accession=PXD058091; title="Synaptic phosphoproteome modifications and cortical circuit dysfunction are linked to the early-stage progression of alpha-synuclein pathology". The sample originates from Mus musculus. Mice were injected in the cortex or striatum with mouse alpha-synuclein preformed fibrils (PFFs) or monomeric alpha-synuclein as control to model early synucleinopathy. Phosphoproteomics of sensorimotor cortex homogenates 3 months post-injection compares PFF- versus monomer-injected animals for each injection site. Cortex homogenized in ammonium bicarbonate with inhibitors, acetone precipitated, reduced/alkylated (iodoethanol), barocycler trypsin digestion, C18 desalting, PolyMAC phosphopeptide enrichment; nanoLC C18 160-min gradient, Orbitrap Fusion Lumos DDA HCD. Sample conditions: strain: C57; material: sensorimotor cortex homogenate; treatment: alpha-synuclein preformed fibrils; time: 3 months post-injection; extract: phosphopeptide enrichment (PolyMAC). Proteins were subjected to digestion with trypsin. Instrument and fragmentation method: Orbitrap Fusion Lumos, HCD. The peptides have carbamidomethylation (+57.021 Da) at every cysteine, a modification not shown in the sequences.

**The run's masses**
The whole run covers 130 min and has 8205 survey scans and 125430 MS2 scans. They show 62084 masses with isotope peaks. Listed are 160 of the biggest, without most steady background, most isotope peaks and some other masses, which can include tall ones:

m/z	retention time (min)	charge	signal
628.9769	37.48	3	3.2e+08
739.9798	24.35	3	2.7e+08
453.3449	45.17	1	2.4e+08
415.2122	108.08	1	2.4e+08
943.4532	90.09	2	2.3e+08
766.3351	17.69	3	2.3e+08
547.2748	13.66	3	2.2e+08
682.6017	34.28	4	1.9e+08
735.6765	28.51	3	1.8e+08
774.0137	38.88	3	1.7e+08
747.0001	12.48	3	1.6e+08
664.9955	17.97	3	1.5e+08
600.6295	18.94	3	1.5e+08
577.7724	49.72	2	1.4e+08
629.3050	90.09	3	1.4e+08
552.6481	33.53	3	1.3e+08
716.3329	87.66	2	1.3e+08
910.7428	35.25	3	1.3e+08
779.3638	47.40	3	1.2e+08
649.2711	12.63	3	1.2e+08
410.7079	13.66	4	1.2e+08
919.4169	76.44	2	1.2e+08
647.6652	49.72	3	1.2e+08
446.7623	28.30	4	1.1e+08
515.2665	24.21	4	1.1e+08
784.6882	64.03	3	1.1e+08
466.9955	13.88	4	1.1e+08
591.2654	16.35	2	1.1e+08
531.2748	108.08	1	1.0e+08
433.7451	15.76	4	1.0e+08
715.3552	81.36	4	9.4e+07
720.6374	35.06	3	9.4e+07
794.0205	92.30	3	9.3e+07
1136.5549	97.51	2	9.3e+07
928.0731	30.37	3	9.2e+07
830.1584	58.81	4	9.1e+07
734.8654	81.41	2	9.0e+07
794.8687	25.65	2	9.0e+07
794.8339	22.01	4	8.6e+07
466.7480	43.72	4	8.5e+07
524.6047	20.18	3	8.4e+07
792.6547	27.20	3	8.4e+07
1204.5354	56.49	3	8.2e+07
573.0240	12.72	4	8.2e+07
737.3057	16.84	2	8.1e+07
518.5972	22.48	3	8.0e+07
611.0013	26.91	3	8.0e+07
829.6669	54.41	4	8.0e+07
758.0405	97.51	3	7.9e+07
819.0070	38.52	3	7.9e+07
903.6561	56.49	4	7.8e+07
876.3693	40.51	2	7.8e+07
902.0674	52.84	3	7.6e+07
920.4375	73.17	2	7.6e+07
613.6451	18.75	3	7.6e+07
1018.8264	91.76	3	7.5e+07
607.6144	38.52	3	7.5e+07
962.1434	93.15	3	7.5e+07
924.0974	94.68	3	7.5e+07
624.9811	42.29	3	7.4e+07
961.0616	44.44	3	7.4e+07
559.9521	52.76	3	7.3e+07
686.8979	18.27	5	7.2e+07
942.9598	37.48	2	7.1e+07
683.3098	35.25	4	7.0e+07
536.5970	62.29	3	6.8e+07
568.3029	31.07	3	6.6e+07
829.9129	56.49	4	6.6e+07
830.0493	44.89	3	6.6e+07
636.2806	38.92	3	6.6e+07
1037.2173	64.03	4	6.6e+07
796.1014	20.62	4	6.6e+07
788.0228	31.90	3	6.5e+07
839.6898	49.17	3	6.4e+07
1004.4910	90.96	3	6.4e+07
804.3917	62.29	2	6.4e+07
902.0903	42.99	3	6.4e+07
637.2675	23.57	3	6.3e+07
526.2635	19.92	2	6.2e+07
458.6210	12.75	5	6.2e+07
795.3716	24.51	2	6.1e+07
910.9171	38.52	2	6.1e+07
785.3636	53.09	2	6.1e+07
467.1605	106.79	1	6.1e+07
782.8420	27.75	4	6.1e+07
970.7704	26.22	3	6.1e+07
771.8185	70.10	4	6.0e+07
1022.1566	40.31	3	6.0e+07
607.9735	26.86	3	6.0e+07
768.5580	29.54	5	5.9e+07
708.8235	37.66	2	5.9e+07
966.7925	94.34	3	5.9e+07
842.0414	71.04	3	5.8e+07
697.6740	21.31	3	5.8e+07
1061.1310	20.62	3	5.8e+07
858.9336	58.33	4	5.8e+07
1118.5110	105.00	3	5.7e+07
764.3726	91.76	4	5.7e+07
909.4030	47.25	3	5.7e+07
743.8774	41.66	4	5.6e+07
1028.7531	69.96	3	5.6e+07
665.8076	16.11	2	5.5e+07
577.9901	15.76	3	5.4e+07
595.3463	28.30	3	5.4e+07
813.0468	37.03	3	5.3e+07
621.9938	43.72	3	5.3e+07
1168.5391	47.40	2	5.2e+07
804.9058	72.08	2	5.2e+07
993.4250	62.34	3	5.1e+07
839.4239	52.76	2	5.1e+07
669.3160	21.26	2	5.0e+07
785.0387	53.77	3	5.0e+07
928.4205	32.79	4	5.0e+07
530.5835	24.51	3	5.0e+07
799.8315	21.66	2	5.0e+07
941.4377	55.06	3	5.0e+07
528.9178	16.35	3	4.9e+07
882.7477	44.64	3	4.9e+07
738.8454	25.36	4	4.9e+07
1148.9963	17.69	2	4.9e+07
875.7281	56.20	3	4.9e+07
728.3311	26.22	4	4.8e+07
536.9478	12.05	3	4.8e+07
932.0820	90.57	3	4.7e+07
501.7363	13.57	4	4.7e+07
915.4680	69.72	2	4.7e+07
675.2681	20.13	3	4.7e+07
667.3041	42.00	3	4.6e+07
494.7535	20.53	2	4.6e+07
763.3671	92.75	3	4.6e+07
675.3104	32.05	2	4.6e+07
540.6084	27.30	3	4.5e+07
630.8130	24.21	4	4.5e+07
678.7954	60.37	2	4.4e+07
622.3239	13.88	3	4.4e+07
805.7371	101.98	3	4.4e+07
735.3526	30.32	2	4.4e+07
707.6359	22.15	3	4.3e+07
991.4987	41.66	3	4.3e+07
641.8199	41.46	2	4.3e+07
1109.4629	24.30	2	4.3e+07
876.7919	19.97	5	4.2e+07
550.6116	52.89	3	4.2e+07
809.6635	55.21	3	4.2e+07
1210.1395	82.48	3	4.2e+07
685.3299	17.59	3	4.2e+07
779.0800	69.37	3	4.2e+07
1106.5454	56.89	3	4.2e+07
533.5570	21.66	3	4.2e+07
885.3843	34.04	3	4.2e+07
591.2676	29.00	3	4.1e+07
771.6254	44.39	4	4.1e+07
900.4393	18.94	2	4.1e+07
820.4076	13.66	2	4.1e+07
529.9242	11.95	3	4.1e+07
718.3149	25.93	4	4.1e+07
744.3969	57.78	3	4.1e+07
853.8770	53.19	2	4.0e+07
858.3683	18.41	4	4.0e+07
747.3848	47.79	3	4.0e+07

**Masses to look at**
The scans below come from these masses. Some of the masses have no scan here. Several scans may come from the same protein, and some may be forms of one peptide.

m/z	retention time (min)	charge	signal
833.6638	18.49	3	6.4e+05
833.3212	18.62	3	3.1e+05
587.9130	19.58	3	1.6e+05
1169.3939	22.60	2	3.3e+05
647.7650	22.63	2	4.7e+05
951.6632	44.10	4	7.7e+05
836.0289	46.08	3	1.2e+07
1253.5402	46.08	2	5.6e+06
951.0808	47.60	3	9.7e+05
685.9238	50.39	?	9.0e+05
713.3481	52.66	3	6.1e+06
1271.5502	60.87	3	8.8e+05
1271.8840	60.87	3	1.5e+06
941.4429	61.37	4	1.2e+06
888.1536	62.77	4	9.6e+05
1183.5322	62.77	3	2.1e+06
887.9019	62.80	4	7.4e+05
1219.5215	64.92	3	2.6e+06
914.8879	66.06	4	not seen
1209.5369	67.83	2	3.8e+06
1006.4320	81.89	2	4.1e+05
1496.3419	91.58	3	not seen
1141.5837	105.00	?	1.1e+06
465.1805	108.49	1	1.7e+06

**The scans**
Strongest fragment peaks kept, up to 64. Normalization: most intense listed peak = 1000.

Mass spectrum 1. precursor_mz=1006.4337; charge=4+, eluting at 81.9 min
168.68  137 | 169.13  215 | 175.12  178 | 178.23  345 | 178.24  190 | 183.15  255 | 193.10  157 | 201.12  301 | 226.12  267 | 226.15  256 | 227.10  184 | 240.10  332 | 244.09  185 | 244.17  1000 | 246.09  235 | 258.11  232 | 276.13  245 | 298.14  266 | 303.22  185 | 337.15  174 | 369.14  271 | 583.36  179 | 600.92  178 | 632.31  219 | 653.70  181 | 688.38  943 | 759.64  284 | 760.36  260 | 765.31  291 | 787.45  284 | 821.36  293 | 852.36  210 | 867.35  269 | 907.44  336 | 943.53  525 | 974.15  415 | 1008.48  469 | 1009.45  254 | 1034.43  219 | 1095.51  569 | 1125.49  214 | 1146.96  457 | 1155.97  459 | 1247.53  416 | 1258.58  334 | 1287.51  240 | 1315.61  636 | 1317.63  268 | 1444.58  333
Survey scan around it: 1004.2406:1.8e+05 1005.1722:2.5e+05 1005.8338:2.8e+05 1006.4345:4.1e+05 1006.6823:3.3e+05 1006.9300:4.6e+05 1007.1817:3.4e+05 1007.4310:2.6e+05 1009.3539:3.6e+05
Interpreted peaks: 244.17 -> y_2+ | 632.31 -> y_5+ | 760.36 -> y_6+ | 907.44 -> y_7+ | 1008.48 -> y_8+ | 1095.51 -> y_9+ | 1258.58 -> y_10+ | 1315.61 -> y_11+ | 258.11 -> b_2+ | 1444.58 -> b_13+ | 765.31 -> b_20+++ | 226.15 -> y_2-H2O+ | 240.10 -> b_2-H2O+ | 369.14 -> b_3-H2O+ | 1155.97 -> b_21-H3PO4++
Assignment: EQEASKESESSDHPPMVS(+79.97)EEDISVGYSTFQDCLPK (confidence 35%); else EQEASKESESSDHPPMVSEEDIS(+79.97)VGYSTFQDCLPK (confidence 20%); else EQEASKES(+79.97)ESSDHPPMVSEEDISVGYSTFQDCLPK (confidence 10%); else EQEAS(+79.97)KESESSDHPPMVSEEDISVGYSTFQDCLPK (confidence 10%); else none of these (confidence 25%)
The fragments leave the site open.
Protein: Ankyrin-2 (Ank2, Q8C8R3), if the peptide is right

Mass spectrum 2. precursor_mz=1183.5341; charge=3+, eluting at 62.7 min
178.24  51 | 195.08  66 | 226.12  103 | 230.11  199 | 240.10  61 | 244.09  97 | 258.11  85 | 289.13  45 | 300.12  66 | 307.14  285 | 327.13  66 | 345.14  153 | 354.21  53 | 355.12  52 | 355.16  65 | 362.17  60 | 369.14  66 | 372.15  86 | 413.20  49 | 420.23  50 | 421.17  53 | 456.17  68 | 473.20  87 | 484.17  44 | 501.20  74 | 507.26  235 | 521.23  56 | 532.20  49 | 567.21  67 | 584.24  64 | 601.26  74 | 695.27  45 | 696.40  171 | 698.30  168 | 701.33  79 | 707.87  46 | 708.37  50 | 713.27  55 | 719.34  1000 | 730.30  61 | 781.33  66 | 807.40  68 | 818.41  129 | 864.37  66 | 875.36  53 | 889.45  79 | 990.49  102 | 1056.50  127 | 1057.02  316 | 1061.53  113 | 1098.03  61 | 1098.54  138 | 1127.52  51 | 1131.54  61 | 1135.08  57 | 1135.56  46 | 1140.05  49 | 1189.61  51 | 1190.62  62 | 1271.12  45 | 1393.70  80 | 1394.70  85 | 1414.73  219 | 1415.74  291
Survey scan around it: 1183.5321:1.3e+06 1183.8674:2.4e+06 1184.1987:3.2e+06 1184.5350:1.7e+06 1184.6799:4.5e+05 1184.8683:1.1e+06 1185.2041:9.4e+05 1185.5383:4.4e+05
Interpreted peaks: 307.14 -> y_2+ | 420.23 -> y_3+ | 507.26 -> y_4+ | 719.34 -> y_6+ | 818.41 -> y_7+ | 889.45 -> y_8+ | 990.49 -> y_9+ | 1061.53 -> y_10+ | 1189.61 -> y_11+ | 1414.73 -> y_13+ | 707.87 -> y_13++ | 230.11 -> b_2+ | 345.14 -> b_3+ | 473.20 -> b_4+ | 601.26 -> b_5+ | 730.30 -> b_6+ | 289.13 -> y_2-H2O+ | 701.33 -> y_6-H2O+ | 1098.03 -> y_21-H3PO4++ | 327.13 -> b_3-H2O+ | 456.17 -> b_4-NH3+ | 713.27 -> b_6-NH3+ | 875.36 -> b_7-H2O+ | 226.12 -> internal PQ | 240.10 -> internal QE-H2O | 244.09 -> internal QD | 258.11 -> internal QE | 300.12 -> internal PDS | 354.21 -> internal PQK | 355.16 -> internal PGAE | 372.15 -> internal QDQ | 413.20 -> internal PDSL | 421.17 -> internal QEY | 501.20 -> internal DQQE | 708.37 -> y_13++ isotope | 1098.54 -> y_21-H3PO4++ isotope | 1190.62 -> y_11+ isotope | 1415.74 -> y_13+ isotope
Assignment: TQDQQEYYVTT(+79.97)PGAEVEDPQKATAVPDSLCK (confidence 90%)
Protein: Ankyrin-2 (Ank2, Q8C8R3)

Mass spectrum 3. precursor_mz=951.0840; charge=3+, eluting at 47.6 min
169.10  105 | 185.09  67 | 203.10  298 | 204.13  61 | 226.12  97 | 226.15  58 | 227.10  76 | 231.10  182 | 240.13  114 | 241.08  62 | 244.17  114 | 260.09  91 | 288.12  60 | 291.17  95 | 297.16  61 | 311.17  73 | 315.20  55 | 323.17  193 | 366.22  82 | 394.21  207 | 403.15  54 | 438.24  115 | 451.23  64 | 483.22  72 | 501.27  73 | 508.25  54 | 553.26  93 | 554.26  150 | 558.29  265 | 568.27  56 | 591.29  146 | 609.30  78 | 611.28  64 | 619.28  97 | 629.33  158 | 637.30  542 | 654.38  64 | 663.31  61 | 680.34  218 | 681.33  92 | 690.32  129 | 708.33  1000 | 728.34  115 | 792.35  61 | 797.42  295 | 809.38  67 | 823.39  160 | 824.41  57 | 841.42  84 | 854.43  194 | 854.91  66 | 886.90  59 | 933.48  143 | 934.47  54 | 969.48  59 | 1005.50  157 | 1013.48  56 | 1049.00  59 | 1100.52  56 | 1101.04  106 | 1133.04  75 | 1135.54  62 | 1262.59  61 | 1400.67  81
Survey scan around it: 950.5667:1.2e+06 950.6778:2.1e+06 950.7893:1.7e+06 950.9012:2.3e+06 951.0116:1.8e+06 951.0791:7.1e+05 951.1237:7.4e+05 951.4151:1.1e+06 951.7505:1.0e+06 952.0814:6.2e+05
Interpreted peaks: 204.13 -> y_2+ | 291.17 -> y_3+ | 438.24 -> y_4+ | 553.26 -> y_5+ | 681.33 -> y_6+ | 809.38 -> y_7+ | 1005.50 -> y_9+ | 231.10 -> b_2+ | 288.12 -> b_3+ | 403.15 -> b_4+ | 663.31 -> y_6-H2O+ | 792.35 -> y_7-NH3+ | 203.10 -> a_2+
Assignment: TEGDSPAAALS(+79.97)PQM(+15.99)HQEPVQQDFSGK (confidence 60%); else TEGDS(+79.97)PAAALSPQM(+15.99)HQEPVQQDFSGK (confidence 30%)
The fragments leave the site open.
Protein: Ankyrin-2 (Ank2, Q8C8R3)

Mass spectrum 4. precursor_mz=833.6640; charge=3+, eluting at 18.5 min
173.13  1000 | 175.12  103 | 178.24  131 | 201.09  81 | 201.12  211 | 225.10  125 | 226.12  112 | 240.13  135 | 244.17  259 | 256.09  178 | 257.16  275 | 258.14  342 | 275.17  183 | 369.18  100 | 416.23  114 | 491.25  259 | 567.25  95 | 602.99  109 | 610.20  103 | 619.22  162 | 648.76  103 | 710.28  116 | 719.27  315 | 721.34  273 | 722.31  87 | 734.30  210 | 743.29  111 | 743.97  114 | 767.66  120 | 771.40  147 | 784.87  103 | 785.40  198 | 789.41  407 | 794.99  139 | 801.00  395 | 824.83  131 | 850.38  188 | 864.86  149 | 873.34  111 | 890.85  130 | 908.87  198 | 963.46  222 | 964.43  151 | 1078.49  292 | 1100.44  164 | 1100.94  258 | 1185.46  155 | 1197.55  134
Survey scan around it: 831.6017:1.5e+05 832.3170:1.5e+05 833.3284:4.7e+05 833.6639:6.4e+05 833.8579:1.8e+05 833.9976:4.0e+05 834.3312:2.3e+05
Interpreted peaks: 275.17 -> y_2+ | 491.25 -> y_4+ | 721.34 -> y_6+ | 850.38 -> y_7+ | 963.46 -> y_8+ | 1078.49 -> y_9+ | 864.86 -> y_14++ | 201.12 -> b_2+ | 257.16 -> y_2-H2O+ | 258.14 -> y_2-NH3+ | 1197.55 -> y_10-H2O+ | 1100.44 -> y_19-H3PO4++ | 719.27 -> b_13-H3PO4++ | 890.85 -> b_16-H3PO4++ | 173.13 -> a_2+ | 225.10 -> internal SH | 1100.94 -> y_19-H3PO4++ isotope
Assignment: TVS(+79.97)GEESHCESHDLETESEQK isolated at M+1 (confidence 55%); else TVSGEES(+79.97)HCESHDLETESEQK isolated at M+1 (confidence 35%); else TVSGEESHCES(+79.97)HDLETESEQK isolated at M+1 (confidence 5%)
The fragments leave the site open.
Protein: Ankyrin-2 (Ank2, Q8C8R3)

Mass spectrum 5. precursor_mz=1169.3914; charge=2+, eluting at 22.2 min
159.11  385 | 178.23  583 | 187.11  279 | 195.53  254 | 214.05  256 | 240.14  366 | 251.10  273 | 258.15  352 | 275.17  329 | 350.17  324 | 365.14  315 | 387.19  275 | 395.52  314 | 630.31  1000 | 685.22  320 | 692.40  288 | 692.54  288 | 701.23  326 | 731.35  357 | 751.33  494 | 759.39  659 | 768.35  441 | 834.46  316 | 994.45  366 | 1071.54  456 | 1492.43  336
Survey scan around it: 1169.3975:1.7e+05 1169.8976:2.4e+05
Interpreted peaks: 275.17 -> y_2+ | 630.31 -> y_5+ | 187.11 -> b_2+ | 350.17 -> b_3+ | 258.15 -> y_2-NH3+ | 387.19 -> y_3-NH3+ | 159.11 -> a_2+
Assignment: SVYSGQDDES(+79.97)PES(+79.97)S(+79.97)PEEQK (confidence 30%); else SVYS(+79.97)GQDDES(+79.97)PESS(+79.97)PEEQK (confidence 20%); else none of these (confidence 50%)
The fragments leave the site open.
Protein: Ankyrin-2 (Ank2, Q8C8R3), if the peptide is right

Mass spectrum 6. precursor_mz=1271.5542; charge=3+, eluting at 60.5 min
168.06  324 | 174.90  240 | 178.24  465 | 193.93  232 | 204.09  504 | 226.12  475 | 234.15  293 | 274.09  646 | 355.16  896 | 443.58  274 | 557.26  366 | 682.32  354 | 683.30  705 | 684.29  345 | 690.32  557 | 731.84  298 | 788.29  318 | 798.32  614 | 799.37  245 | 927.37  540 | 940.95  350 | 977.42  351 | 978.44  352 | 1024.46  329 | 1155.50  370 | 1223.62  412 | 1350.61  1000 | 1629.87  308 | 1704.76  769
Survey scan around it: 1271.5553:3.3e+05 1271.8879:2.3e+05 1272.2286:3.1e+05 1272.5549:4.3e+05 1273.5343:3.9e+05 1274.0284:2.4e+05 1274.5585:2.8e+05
Interpreted peaks: 234.15 -> y_2+ | 683.30 -> y_6+ | 798.32 -> y_7+ | 927.37 -> y_8+ | 1350.61 -> y_12+ | 1704.76 -> y_15+ | 788.29 -> b_6+ | 690.32 -> b_6-H3PO4+ | 977.42 -> b_9-H3PO4+ | 682.32 -> b_12-H3PO4++ | 731.84 -> b_13-H3PO4++ | 226.12 -> internal PQ | 355.16 -> internal PQE
Assignment: RYVS(+79.97)SDGTEKEEVTMQGMPQEPVNIEDGDNYSK (confidence 60%); else RYVSS(+79.97)DGTEKEEVTMQGMPQEPVNIEDGDNYSK (confidence 30%)
The fragments leave the site open.
Protein: Ankyrin-2 (Ank2, Q8C8R3)

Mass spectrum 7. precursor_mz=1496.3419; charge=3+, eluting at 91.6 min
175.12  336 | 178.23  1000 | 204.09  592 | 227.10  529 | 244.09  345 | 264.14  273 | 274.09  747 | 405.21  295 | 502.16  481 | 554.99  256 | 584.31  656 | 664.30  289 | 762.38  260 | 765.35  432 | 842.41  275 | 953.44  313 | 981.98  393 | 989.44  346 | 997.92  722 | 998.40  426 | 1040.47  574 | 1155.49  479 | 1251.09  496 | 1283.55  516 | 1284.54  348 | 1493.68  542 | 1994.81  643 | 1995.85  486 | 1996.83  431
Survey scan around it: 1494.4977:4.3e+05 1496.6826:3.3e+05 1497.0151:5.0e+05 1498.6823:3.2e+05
Interpreted peaks: 175.12 -> y_1+ | 405.21 -> y_3+ | 664.30 -> y_5+ | 765.35 -> y_6+ | 953.44 -> y_8+ | 1040.47 -> y_9+ | 1155.49 -> y_10+ | 1283.55 -> y_11+ | 1493.68 -> y_13+ | 1994.81 -> y_17+ | 997.92 -> y_17++ | 502.16 -> internal PEDC
Assignment: EIAS(+79.97)PSSPVKVEVTITDQALESMPEDCPIQDSSTTMQTER (confidence 40%); else EIASPSS(+79.97)PVKVEVTITDQALESMPEDCPIQDSSTTMQTER (confidence 35%); else EIASPS(+79.97)SPVKVEVTITDQALESMPEDCPIQDSSTTMQTER (confidence 10%); else none of these (confidence 15%)
The fragments leave the site open.
Protein: Ankyrin-2 (Ank2, Q8C8R3)

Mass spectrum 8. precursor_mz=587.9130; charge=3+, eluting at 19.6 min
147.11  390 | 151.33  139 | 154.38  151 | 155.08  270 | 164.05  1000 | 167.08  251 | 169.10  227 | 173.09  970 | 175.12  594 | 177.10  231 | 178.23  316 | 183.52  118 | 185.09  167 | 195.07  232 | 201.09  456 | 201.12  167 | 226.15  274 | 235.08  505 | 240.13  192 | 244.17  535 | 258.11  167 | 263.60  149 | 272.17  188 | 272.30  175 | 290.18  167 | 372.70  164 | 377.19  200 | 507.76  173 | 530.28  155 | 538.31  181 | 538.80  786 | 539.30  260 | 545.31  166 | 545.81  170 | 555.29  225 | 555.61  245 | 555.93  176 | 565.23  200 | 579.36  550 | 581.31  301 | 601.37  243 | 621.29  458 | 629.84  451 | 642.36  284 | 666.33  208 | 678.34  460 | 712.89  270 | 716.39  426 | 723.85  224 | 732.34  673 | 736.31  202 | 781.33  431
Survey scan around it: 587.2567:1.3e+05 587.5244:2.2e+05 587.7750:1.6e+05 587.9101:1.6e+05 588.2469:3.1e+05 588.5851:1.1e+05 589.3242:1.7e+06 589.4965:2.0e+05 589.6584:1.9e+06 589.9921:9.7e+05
Interpreted peaks: 147.11 -> y_1+ | 244.17 -> y_2+ | 716.39 -> y_7+ | 201.09 -> b_2+ | 258.11 -> b_3+ | 226.15 -> y_2-H2O+ | 732.34 -> y_14-H3PO4++ | 173.09 -> a_2+
Assignment: AEGFESES(+79.97)EDGATKPK (confidence 45%); else AEGFES(+79.97)ESEDGATKPK (confidence 45%)
The fragments leave the site open.
Protein: Ankyrin-2 (Ank2, Q8C8R3)

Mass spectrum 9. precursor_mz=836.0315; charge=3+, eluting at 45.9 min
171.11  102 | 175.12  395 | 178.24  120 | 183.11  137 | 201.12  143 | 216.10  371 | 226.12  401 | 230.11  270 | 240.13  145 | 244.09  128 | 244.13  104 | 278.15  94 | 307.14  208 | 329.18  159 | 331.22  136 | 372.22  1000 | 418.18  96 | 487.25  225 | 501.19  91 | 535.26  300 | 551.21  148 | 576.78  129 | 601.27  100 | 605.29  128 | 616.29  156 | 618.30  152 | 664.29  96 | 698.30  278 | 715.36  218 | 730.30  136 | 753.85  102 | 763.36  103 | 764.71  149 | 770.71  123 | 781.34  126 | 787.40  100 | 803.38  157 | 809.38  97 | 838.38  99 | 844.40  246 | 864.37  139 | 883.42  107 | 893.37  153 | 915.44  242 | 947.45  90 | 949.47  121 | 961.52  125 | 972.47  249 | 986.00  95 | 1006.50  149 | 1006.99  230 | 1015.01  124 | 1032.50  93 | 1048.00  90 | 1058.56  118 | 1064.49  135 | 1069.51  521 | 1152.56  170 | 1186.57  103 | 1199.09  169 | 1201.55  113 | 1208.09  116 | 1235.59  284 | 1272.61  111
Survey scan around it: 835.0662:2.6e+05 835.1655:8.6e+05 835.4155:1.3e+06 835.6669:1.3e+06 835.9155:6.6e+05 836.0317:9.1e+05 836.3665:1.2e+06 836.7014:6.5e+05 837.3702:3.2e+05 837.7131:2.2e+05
Against scan 2, this peptide measures about 1042.51 Da lighter. Recurring here: that scan's b_2+ and b_6+. Moved by the same mass: that scan's y_13+ to 372.22 (y_3+ here).
Interpreted peaks: 372.22 -> y_3+ | 487.25 -> y_4+ | 244.13 -> y_4++ | 616.29 -> y_5+ | 715.36 -> y_6+ | 844.40 -> y_7+ | 915.44 -> y_8+ | 972.47 -> y_9+ | 1069.51 -> y_10+ | 535.26 -> y_10++ | 230.11 -> b_2+ | 730.30 -> b_6+ | 893.37 -> b_7+ | 1152.56 -> y_11-H3PO4+ | 576.78 -> y_11-H3PO4++ | 226.12 -> internal PGA | 501.19 -> internal DQQE
Assignment: TQDQQEYYVTT(+79.97)PGAEVEDPQK (confidence 95%)
Protein: Ankyrin-2 (Ank2, Q8C8R3)

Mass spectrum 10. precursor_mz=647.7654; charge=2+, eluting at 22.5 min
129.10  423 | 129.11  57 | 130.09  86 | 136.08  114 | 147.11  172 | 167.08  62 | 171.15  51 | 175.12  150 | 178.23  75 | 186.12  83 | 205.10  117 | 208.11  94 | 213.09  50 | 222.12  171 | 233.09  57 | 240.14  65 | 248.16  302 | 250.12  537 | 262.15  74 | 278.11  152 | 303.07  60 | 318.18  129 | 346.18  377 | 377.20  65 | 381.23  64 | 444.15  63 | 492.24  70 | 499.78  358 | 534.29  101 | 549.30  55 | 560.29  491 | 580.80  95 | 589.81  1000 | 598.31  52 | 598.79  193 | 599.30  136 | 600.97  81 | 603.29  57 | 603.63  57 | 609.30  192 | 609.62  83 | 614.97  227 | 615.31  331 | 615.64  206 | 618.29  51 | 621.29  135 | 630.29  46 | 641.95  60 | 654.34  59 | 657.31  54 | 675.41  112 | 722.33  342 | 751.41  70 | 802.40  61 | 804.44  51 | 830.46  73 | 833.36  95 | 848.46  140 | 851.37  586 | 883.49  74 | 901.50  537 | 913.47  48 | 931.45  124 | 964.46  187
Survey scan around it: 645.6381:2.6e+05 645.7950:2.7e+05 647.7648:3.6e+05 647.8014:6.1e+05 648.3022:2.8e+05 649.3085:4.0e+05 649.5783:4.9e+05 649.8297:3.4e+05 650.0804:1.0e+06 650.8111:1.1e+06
Interpreted peaks: 175.12 -> y_1+ | 262.15 -> y_2+ | 492.24 -> y_4+ | 621.29 -> y_5+ | 722.33 -> y_6+ | 851.37 -> y_7+ | 964.46 -> y_8+ | 444.15 -> b_3+ | 833.36 -> y_7-H2O+ | 233.09 -> b_2-H3PO4+ | 346.18 -> b_3-H3PO4+ | 303.07 -> a_2+ | 129.11 -> imm. R | 136.08 -> imm. Y
Assignment: S(+79.97)YIETETESR (confidence 99%)
Protein: Ankyrin-2 (Ank2, Q8C8R3)

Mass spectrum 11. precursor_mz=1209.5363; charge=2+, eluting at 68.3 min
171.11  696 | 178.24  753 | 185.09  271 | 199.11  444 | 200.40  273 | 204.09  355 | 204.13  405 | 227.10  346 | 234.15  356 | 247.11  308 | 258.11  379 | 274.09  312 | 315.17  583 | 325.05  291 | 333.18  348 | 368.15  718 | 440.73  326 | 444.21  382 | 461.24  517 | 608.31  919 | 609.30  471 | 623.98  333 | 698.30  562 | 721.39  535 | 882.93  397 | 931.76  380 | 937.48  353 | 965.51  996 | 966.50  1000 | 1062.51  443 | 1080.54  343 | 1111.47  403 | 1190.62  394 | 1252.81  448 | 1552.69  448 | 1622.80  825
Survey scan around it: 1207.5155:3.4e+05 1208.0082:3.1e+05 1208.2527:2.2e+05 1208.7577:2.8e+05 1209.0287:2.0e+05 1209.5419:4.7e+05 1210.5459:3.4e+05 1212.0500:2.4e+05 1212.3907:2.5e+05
Interpreted peaks: 204.13 -> y_2+ | 333.18 -> y_3+ | 461.24 -> y_4+ | 608.31 -> y_5+ | 721.39 -> y_6+ | 965.51 -> y_8+ | 199.11 -> b_2+ | 315.17 -> y_3-H2O+ | 444.21 -> y_4-NH3+ | 1062.51 -> y_9-NH3+ | 698.30 -> b_7-H3PO4+ | 171.11 -> a_2+
Assignment: TPTEEGT(+79.97)PTSEQNPFLFQEGK isolated at M+1 (confidence 45%); else TPTEEGTPTS(+79.97)EQNPFLFQEGK isolated at M+1 (confidence 10%); else TPT(+79.97)EEGTPTSEQNPFLFQEGK isolated at M+1 (confidence 10%); else TPT(+79.97)EEGTPTSEQN(+0.98)PFLFQEGK (confidence 10%); else none of these (confidence 25%)
Protein: Ankyrin-2 (Ank2, Q8C8R3), if the peptide is right

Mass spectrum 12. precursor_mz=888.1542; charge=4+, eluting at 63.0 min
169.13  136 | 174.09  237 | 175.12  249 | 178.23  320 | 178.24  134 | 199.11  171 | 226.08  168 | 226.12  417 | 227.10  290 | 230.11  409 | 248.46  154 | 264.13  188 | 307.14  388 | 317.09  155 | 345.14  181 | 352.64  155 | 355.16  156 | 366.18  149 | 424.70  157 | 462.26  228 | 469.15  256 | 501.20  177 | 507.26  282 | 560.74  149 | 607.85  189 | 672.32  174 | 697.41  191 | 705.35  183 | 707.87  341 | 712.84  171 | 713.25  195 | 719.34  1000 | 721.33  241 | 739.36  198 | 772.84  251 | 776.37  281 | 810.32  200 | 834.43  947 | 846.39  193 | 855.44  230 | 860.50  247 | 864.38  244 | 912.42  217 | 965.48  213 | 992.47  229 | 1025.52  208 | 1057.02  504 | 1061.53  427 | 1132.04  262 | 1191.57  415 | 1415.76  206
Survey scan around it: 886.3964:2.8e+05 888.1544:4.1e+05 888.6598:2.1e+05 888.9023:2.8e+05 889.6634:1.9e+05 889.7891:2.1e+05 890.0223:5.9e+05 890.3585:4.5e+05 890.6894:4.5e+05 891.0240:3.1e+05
Interpreted peaks: 307.14 -> y_2+ | 507.26 -> y_4+ | 719.34 -> y_6+ | 1061.53 -> y_10+ | 707.87 -> y_13++ | 230.11 -> b_2+ | 345.14 -> b_3+ | 226.12 -> internal PGA | 355.16 -> internal PGAE
Assignment: TQDQQEY(+79.97)YVTTPGAEVEDPQKATAVPDSLCK isolated at M+1 (confidence 30%); else TQDQQEYY(+79.97)VTTPGAEVEDPQKATAVPDSLCK isolated at M+1 (confidence 25%); else TQDQQEYYVTT(+79.97)PGAEVEDPQKATAVPDSLCK isolated at M+1 (confidence 25%); else TQDQQEYYVT(+79.97)TPGAEVEDPQKATAVPDSLCK isolated at M+1 (confidence 5%)
The fragments leave the site open.
Protein: Ankyrin-2 (Ank2, Q8C8R3)

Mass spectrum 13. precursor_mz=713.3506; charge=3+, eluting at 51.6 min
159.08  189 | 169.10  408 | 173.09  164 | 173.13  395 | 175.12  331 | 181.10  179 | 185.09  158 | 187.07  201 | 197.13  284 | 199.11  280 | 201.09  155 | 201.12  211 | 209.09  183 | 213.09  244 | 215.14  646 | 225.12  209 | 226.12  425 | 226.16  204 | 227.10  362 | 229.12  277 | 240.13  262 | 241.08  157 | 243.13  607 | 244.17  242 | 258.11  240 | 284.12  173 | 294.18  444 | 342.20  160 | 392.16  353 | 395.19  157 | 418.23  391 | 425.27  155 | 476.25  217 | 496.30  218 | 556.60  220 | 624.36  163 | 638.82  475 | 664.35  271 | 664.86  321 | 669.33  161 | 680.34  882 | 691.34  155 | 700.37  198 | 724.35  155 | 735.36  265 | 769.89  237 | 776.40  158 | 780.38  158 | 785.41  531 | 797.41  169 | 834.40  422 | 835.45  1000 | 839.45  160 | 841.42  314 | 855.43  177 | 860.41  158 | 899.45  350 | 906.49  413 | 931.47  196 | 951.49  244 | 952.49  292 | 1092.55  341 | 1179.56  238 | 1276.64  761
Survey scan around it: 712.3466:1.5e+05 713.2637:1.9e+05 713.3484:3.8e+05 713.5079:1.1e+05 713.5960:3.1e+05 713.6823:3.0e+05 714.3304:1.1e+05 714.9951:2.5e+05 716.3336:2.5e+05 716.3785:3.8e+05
Interpreted peaks: 175.12 -> y_1+ | 425.27 -> y_3+ | 496.30 -> y_4+ | 624.36 -> y_5+ | 835.45 -> y_7+ | 418.23 -> y_7++ | 906.49 -> y_8+ | 1092.55 -> y_10+ | 1179.56 -> y_11+ | 1276.64 -> y_12+ | 638.82 -> y_12++ | 834.40 -> y_15++ | 243.13 -> b_2+ | 342.20 -> b_3+ | 680.34 -> y_13-H3PO4++ | 785.41 -> y_15-H3PO4++ | 899.45 -> y_17-H3PO4++ | 225.12 -> b_2-H2O+ | 215.14 -> a_2+ | 159.08 -> internal GE-CO | 169.10 -> internal AP | 173.09 -> internal EA-CO | 185.09 -> internal PS | 187.07 -> internal GE | 199.11 -> internal EP-CO | 201.09 -> internal EA | 201.12 -> internal VE-CO | 209.09 -> internal EP-H2O | 227.10 -> internal EP | 229.12 -> internal VE | 258.11 -> internal GEA | 392.16 -> internal PLT(+79.97)
Assignment: ELVEPLT(+79.97)PSGEAPNQAHLR (confidence 99%)
Protein: Epidermal growth factor receptor (Egfr, Q01279)

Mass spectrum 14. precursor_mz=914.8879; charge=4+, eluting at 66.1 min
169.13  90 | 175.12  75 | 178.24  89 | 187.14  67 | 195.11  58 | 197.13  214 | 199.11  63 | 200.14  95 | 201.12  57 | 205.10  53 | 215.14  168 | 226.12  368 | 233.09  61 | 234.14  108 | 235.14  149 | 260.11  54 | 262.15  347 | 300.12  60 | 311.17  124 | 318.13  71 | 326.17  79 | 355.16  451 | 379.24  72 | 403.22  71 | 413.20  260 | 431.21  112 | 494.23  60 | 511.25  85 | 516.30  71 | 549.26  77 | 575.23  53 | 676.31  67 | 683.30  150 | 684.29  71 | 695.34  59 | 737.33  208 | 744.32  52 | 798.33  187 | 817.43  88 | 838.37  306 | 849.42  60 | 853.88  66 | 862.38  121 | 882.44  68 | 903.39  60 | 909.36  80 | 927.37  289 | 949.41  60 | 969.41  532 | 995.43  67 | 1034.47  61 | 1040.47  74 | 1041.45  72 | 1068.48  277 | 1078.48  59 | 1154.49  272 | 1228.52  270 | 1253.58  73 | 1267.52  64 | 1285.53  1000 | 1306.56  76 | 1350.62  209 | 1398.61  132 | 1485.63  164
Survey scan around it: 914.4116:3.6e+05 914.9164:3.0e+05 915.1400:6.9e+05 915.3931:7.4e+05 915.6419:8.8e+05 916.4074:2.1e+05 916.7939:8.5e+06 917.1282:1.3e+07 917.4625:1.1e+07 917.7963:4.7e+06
Interpreted peaks: 234.14 -> y_2+ | 199.11 -> y_3++ | 511.25 -> y_4+ | 683.30 -> y_6+ | 798.33 -> y_7+ | 927.37 -> y_8+ | 1154.49 -> y_10+ | 1350.62 -> y_12+ | 494.23 -> y_4-NH3+ | 909.36 -> y_8-H2O+ | 1078.48 -> b_10-H3PO4+ | 862.38 -> b_16-H3PO4++ | 235.14 -> a_2+ | 311.17 -> internal PVN | 326.17 -> internal EPV | 355.16 -> internal PQE
Assignment: YVS(+79.97)SDGTEKEEVTMQGMPQEPVNIEDGDNYSK (confidence 35%); else YVSS(+79.97)DGTEKEEVTMQGMPQEPVNIEDGDNYSK (confidence 35%); else YVSSDGT(+79.97)EKEEVTMQGMPQEPVNIEDGDNYSK (confidence 15%); else none of these (confidence 15%)
The fragments leave the site open.
Protein: Ankyrin-2 (Ank2, Q8C8R3)

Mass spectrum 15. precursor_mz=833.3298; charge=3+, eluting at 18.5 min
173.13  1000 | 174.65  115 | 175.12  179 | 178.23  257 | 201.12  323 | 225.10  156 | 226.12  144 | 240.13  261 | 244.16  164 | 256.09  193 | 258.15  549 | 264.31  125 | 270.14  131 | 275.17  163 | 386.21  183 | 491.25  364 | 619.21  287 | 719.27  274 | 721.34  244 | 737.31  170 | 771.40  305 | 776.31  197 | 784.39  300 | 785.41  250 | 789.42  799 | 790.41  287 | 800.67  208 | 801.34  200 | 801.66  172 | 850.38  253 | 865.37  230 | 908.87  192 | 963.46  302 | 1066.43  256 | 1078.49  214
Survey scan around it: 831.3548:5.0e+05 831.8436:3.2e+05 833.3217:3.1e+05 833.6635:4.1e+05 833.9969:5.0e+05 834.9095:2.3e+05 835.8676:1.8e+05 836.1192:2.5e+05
Interpreted peaks: 275.17 -> y_2+ | 491.25 -> y_4+ | 721.34 -> y_6+ | 850.38 -> y_7+ | 963.46 -> y_8+ | 1078.49 -> y_9+ | 201.12 -> b_2+ | 258.15 -> y_2-NH3+ | 386.21 -> y_3-H2O+ | 270.14 -> b_3-H3PO4+ | 719.27 -> b_13-H3PO4++ | 173.13 -> a_2+ | 800.67 -> precursor-H3PO4+++ | 225.10 -> internal SH
Assignment: TVS(+79.97)GEESHCESHDLETESEQK (confidence 35%); else TVSGEES(+79.97)HCESHDLETESEQK (confidence 25%); else TVSGEESHCES(+79.97)HDLETESEQK (confidence 25%)
The fragments leave the site open.
Protein: Ankyrin-2 (Ank2, Q8C8R3)

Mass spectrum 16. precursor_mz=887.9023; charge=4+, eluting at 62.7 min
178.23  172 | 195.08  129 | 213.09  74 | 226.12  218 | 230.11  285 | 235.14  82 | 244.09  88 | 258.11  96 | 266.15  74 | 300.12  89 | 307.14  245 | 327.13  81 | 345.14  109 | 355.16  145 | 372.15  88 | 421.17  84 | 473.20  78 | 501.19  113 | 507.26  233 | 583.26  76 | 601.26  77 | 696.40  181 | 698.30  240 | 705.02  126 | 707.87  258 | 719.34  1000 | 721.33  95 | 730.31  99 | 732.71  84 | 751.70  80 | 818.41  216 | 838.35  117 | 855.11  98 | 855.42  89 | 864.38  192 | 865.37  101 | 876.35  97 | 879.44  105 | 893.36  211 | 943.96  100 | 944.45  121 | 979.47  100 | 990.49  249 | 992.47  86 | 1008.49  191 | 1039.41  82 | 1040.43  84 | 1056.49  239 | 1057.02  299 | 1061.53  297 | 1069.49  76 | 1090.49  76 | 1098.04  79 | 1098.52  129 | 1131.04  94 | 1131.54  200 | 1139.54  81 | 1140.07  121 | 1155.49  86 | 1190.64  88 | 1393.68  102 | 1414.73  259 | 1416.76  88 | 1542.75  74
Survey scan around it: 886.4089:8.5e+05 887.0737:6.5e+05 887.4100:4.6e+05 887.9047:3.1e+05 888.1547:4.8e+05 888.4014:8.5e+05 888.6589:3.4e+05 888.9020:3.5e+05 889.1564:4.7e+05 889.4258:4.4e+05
Same neutral mass as scan 2, in a different charge state and at about the same time. Recurring here: scan 2's y_2+, y_4+, y_6+, y_7+, y_9+, y_10+, y_13+ and y_13++.
Interpreted peaks: 307.14 -> y_2+ | 507.26 -> y_4+ | 719.34 -> y_6+ | 818.41 -> y_7+ | 990.49 -> y_9+ | 1061.53 -> y_10+ | 1414.73 -> y_13+ | 707.87 -> y_13++ | 879.44 -> y_16++ | 943.96 -> y_17++ | 979.47 -> y_18++ | 230.11 -> b_2+ | 345.14 -> b_3+ | 473.20 -> b_4+ | 601.26 -> b_5+ | 730.31 -> b_6+ | 893.36 -> b_7+ | 1155.49 -> b_9+ | 1098.04 -> y_21-H3PO4++ | 213.09 -> b_2-NH3+ | 327.13 -> b_3-H2O+ | 1039.41 -> b_8-NH3+ | 865.37 -> a_7+ | 226.12 -> internal PQ | 244.09 -> internal QD | 258.11 -> internal QE | 300.12 -> internal PDS | 355.16 -> internal PGAE | 372.15 -> internal QDQ | 421.17 -> internal QEY | 501.19 -> internal DQQE
Assignment: TQDQQEYYVTT(+79.97)PGAEVEDPQKATAVPDSLCK (confidence 95%)
Protein: Ankyrin-2 (Ank2, Q8C8R3)

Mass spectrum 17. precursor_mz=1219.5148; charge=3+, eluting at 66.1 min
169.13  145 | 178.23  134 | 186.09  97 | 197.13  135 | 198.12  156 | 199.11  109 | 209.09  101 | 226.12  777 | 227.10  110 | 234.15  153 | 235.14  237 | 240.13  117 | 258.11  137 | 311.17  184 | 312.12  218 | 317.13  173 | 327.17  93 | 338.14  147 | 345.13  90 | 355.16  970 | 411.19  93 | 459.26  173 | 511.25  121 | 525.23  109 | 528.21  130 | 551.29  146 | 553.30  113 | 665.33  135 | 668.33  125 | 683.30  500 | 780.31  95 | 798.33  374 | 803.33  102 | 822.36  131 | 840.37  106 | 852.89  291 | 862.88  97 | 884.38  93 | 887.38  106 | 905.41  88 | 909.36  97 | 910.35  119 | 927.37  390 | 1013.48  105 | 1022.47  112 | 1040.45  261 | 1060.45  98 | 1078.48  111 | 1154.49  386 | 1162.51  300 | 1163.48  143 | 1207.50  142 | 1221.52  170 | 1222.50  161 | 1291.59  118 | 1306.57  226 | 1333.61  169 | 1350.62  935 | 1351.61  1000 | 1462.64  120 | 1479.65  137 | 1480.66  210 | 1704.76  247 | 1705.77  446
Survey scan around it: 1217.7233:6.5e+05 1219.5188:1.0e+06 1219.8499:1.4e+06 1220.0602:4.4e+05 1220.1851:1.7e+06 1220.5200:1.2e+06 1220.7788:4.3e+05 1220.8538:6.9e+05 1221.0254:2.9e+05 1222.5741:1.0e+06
Interpreted peaks: 234.15 -> y_2+ | 199.11 -> y_3++ | 511.25 -> y_4+ | 683.30 -> y_6+ | 798.33 -> y_7+ | 927.37 -> y_8+ | 1040.45 -> y_9+ | 1154.49 -> y_10+ | 1350.62 -> y_12+ | 1479.65 -> y_13+ | 1704.76 -> y_15+ | 852.89 -> y_15++ | 780.31 -> y_7-H2O+ | 909.36 -> y_8-H2O+ | 910.35 -> y_8-NH3+ | 1333.61 -> y_12-NH3+ | 1462.64 -> y_13-NH3+ | 1078.48 -> b_10-H3PO4+ | 1207.50 -> b_11-H3PO4+ | 1306.57 -> b_12-H3PO4+ | 235.14 -> a_2+ | 311.17 -> internal PVN | 317.13 -> internal MQG | 355.16 -> internal PQE | 551.29 -> internal PQEPV | 665.33 -> internal PQEPVN | 1351.61 -> y_12+ isotope | 1480.66 -> y_13+ isotope | 1705.77 -> y_15+ isotope
Assignment: YVSS(+79.97)DGTEKEEVTMQGMPQEPVNIEDGDNYSK (confidence 40%); else YVS(+79.97)SDGTEKEEVTMQGMPQEPVNIEDGDNYSK (confidence 35%); else YVSSDGT(+79.97)EKEEVTMQGMPQEPVNIEDGDNYSK (confidence 10%)
The fragments leave the site open.
Protein: Ankyrin-2 (Ank2, Q8C8R3)

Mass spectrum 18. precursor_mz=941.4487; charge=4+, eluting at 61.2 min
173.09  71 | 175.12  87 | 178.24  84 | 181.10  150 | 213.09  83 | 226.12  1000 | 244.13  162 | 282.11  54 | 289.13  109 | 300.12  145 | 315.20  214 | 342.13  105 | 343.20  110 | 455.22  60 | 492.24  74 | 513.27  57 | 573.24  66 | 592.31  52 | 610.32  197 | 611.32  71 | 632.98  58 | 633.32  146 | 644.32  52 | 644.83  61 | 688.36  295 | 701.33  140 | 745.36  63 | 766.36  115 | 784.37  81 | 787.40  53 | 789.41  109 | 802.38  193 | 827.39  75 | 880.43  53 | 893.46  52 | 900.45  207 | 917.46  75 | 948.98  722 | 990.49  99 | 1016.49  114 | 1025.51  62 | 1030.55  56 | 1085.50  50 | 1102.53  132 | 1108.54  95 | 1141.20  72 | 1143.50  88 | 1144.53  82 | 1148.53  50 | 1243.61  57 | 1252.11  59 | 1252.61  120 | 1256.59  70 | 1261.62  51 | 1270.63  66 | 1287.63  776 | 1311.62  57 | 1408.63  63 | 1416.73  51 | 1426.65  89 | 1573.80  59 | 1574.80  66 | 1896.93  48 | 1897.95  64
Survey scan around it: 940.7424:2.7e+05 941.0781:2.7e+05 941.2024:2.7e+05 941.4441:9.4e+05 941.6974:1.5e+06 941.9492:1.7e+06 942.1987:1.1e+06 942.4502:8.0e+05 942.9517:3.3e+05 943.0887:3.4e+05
Interpreted peaks: 175.12 -> y_1+ | 492.24 -> y_4+ | 688.36 -> y_6+ | 789.41 -> y_7+ | 917.46 -> y_8+ | 1030.55 -> y_9+ | 1287.63 -> y_11+ | 644.32 -> y_11++ | 1573.80 -> y_14+ | 787.40 -> y_14++ | 900.45 -> y_16++ | 1896.93 -> y_17+ | 948.98 -> y_17++ | 632.98 -> y_17+++ | 173.09 -> b_2+ | 244.13 -> b_3+ | 343.20 -> b_4+ | 1270.63 -> y_11-NH3+ | 990.49 -> y_18-H3PO4++ | 1311.62 -> y_24-H3PO4++ | 226.12 -> b_3-H2O+ | 1025.51 -> b_10-H2O+ | 513.27 -> b_10-H2O++ | 315.20 -> a_4+ | 213.09 -> internal PD | 282.11 -> internal PDS-H2O | 289.13 -> internal CK | 300.12 -> internal PDS | 342.13 -> internal PED | 455.22 -> internal PEDI | 610.32 -> internal PPEGTK | 701.33 -> internal PDSLCK | 644.83 -> y_11++ isotope | 1574.80 -> y_14+ isotope | 1897.95 -> y_17+ isotope
Assignment: ATAVPDSLCKTPEDIST(+79.97)PPEGTKPCLQTPVTSER (confidence 50%); else ATAVPDSLCKT(+79.97)PEDISTPPEGTKPCLQTPVTSER (confidence 20%); else ATAVPDS(+79.97)LCKTPEDISTPPEGTKPCLQTPVTSER (confidence 15%); else ATAVPDSLCKTPEDIS(+79.97)TPPEGTKPCLQTPVTSER (confidence 5%)
The fragments leave the site open.
Protein: Ankyrin-2 (Ank2, Q8C8R3)

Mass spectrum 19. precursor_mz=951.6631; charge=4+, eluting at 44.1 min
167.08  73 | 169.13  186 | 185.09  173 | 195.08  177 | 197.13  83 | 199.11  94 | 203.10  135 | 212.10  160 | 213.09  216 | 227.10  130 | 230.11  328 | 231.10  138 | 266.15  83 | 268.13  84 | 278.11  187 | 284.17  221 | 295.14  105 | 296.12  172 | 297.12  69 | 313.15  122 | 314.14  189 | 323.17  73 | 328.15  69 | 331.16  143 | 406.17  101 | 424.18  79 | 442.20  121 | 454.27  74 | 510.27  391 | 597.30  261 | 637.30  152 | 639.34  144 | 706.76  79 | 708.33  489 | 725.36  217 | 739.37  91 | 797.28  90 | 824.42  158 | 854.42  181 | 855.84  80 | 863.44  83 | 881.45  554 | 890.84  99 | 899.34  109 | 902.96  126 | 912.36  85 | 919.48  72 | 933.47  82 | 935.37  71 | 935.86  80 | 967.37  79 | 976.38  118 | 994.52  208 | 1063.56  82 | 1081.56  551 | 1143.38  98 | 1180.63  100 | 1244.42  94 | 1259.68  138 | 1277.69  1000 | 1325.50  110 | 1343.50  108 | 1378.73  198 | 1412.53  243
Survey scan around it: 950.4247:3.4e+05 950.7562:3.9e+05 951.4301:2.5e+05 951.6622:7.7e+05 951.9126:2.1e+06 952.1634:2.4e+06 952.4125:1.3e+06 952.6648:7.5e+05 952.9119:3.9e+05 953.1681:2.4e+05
Interpreted peaks: 284.17 -> y_2+ | 510.27 -> y_4+ | 597.30 -> y_5+ | 725.36 -> y_6+ | 824.42 -> y_7+ | 881.45 -> y_8+ | 994.52 -> y_9+ | 1081.56 -> y_10+ | 1180.63 -> y_11+ | 1277.69 -> y_12+ | 639.34 -> y_12++ | 1378.73 -> y_13+ | 231.10 -> b_2+ | 708.33 -> y_6-NH3+ | 863.44 -> y_8-H2O+ | 1063.56 -> y_10-H2O+ | 1259.68 -> y_12-H2O+ | 213.09 -> b_2-H2O+ | 314.14 -> b_3-H2O+ | 442.20 -> b_4-H2O+ | 203.10 -> a_2+ | 167.08 -> internal PS-H2O | 169.13 -> internal PV-CO | 185.09 -> internal PS | 197.13 -> internal PV | 199.11 -> internal TP | 212.10 -> internal TQ-H2O | 227.10 -> internal PE | 230.11 -> internal TQ | 295.14 -> internal QSP-H2O | 313.15 -> internal QSP | 331.16 -> internal TTQ | 454.27 -> internal PVSLG
Assignment: ETTQPETCDGHGCETVS(+79.97)PSNSATPVSLGVQSPEHK (confidence 50%); else ETTQPETCDGHGCET(+79.97)VSPSNSATPVSLGVQSPEHK (confidence 10%); else ETT(+79.97)QPETCDGHGCETVSPSNSATPVSLGVQSPEHK (confidence 10%); else ETTQPET(+79.97)CDGHGCETVSPSNSATPVSLGVQSPEHK (confidence 5%); else none of these (confidence 25%)
The fragments leave the site open.
Protein: Ankyrin-2 (Ank2, Q8C8R3), if the peptide is right

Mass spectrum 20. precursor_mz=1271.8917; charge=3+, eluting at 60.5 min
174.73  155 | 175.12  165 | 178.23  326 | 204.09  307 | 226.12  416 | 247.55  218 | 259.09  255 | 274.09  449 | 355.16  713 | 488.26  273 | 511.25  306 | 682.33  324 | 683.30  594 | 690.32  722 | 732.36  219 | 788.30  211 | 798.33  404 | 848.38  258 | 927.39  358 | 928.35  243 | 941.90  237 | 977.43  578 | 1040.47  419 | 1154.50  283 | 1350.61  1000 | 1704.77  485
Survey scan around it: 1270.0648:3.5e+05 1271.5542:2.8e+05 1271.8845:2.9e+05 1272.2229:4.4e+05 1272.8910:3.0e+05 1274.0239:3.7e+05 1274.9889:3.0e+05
Interpreted peaks: 511.25 -> y_4+ | 683.30 -> y_6+ | 798.33 -> y_7+ | 927.39 -> y_8+ | 1040.47 -> y_9+ | 1154.50 -> y_10+ | 1350.61 -> y_12+ | 1704.77 -> y_15+ | 788.30 -> b_6+ | 488.26 -> b_4-H3PO4+ | 690.32 -> b_6-H3PO4+ | 848.38 -> b_8-H3PO4+ | 928.35 -> b_8-H2O+ | 977.43 -> b_9-H3PO4+ | 226.12 -> internal PQ | 259.09 -> internal EE | 355.16 -> internal PQE
Assignment: RYVS(+79.97)SDGTEKEEVTMQGMPQEPVNIEDGDNYSK isolated at M+1 (confidence 75%); else RYVSS(+79.97)DGTEKEEVTMQGMPQEPVNIEDGDNYSK isolated at M+1 (confidence 15%)
The fragments leave the site open.
Protein: Ankyrin-2 (Ank2, Q8C8R3)

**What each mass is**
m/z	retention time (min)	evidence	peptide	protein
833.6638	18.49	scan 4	TVS(+79.97)GEESHCESHDLETESEQK isolated at M+1 (site uncertain)	Ank2
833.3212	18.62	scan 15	TVS(+79.97)GEESHCESHDLETESEQK (site uncertain)	Ank2
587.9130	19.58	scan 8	AEGFESES(+79.97)EDGATKPK (site uncertain)	Ank2
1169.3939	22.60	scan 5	SVYSGQDDES(+79.97)PES(+79.97)S(+79.97)PEEQK (only a guess)	Ank2, if the peptide is right
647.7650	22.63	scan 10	S(+79.97)YIETETESR	Ank2
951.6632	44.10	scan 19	ETTQPETCDGHGCETVS(+79.97)PSNSATPVSLGVQSPEHK (uncertain)	Ank2, if the peptide is right
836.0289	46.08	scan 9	TQDQQEYYVTT(+79.97)PGAEVEDPQK	Ank2
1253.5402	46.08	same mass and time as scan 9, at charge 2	TQDQQEYYVTT(+79.97)PGAEVEDPQK	Ank2
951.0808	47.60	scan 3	TEGDSPAAALS(+79.97)PQM(+15.99)HQEPVQQDFSGK (site uncertain)	Ank2
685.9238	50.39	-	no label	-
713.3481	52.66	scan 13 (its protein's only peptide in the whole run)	ELVEPLT(+79.97)PSGEAPNQAHLR	Egfr (rests on one peptide)
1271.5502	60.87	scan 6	RYVS(+79.97)SDGTEKEEVTMQGMPQEPVNIEDGDNYSK (site uncertain)	Ank2
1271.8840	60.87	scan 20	RYVS(+79.97)SDGTEKEEVTMQGMPQEPVNIEDGDNYSK isolated at M+1 (site uncertain)	Ank2
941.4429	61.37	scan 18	ATAVPDSLCKTPEDIST(+79.97)PPEGTKPCLQTPVTSER (site uncertain)	Ank2
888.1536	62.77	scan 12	TQDQQEY(+79.97)YVTTPGAEVEDPQKATAVPDSLCK isolated at M+1 (site uncertain)	Ank2
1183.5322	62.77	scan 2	TQDQQEYYVTT(+79.97)PGAEVEDPQKATAVPDSLCK	Ank2
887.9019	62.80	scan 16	TQDQQEYYVTT(+79.97)PGAEVEDPQKATAVPDSLCK	Ank2
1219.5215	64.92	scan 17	YVSS(+79.97)DGTEKEEVTMQGMPQEPVNIEDGDNYSK (site uncertain)	Ank2
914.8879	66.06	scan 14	YVS(+79.97)SDGTEKEEVTMQGMPQEPVNIEDGDNYSK (site uncertain)	Ank2
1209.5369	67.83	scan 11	TPTEEGT(+79.97)PTSEQNPFLFQEGK isolated at M+1 (only a guess)	Ank2, if the peptide is right
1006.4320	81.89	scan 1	EQEASKESESSDHPPMVS(+79.97)EEDISVGYSTFQDCLPK (only a guess)	Ank2, if the peptide is right
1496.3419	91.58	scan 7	EIAS(+79.97)PSSPVKVEVTITDQALESMPEDCPIQDSSTTMQTER (site uncertain)	Ank2
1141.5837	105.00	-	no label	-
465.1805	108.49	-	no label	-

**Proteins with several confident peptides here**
- Scans 2, 3, 4, 6, 7, 8, 9, 10, 12, 14, 15, 16, 17, 18 and 20: 10 peptides of Ankyrin-2 (Ank2, Q8C8R3). These scans cover residues 2821-2860, 2937-2957, 3362-3371, 3374-3389, 3682-3762 and 3847-3879 of its 3898 residues. Scans 1, 5, 11 and 19 may belong here too.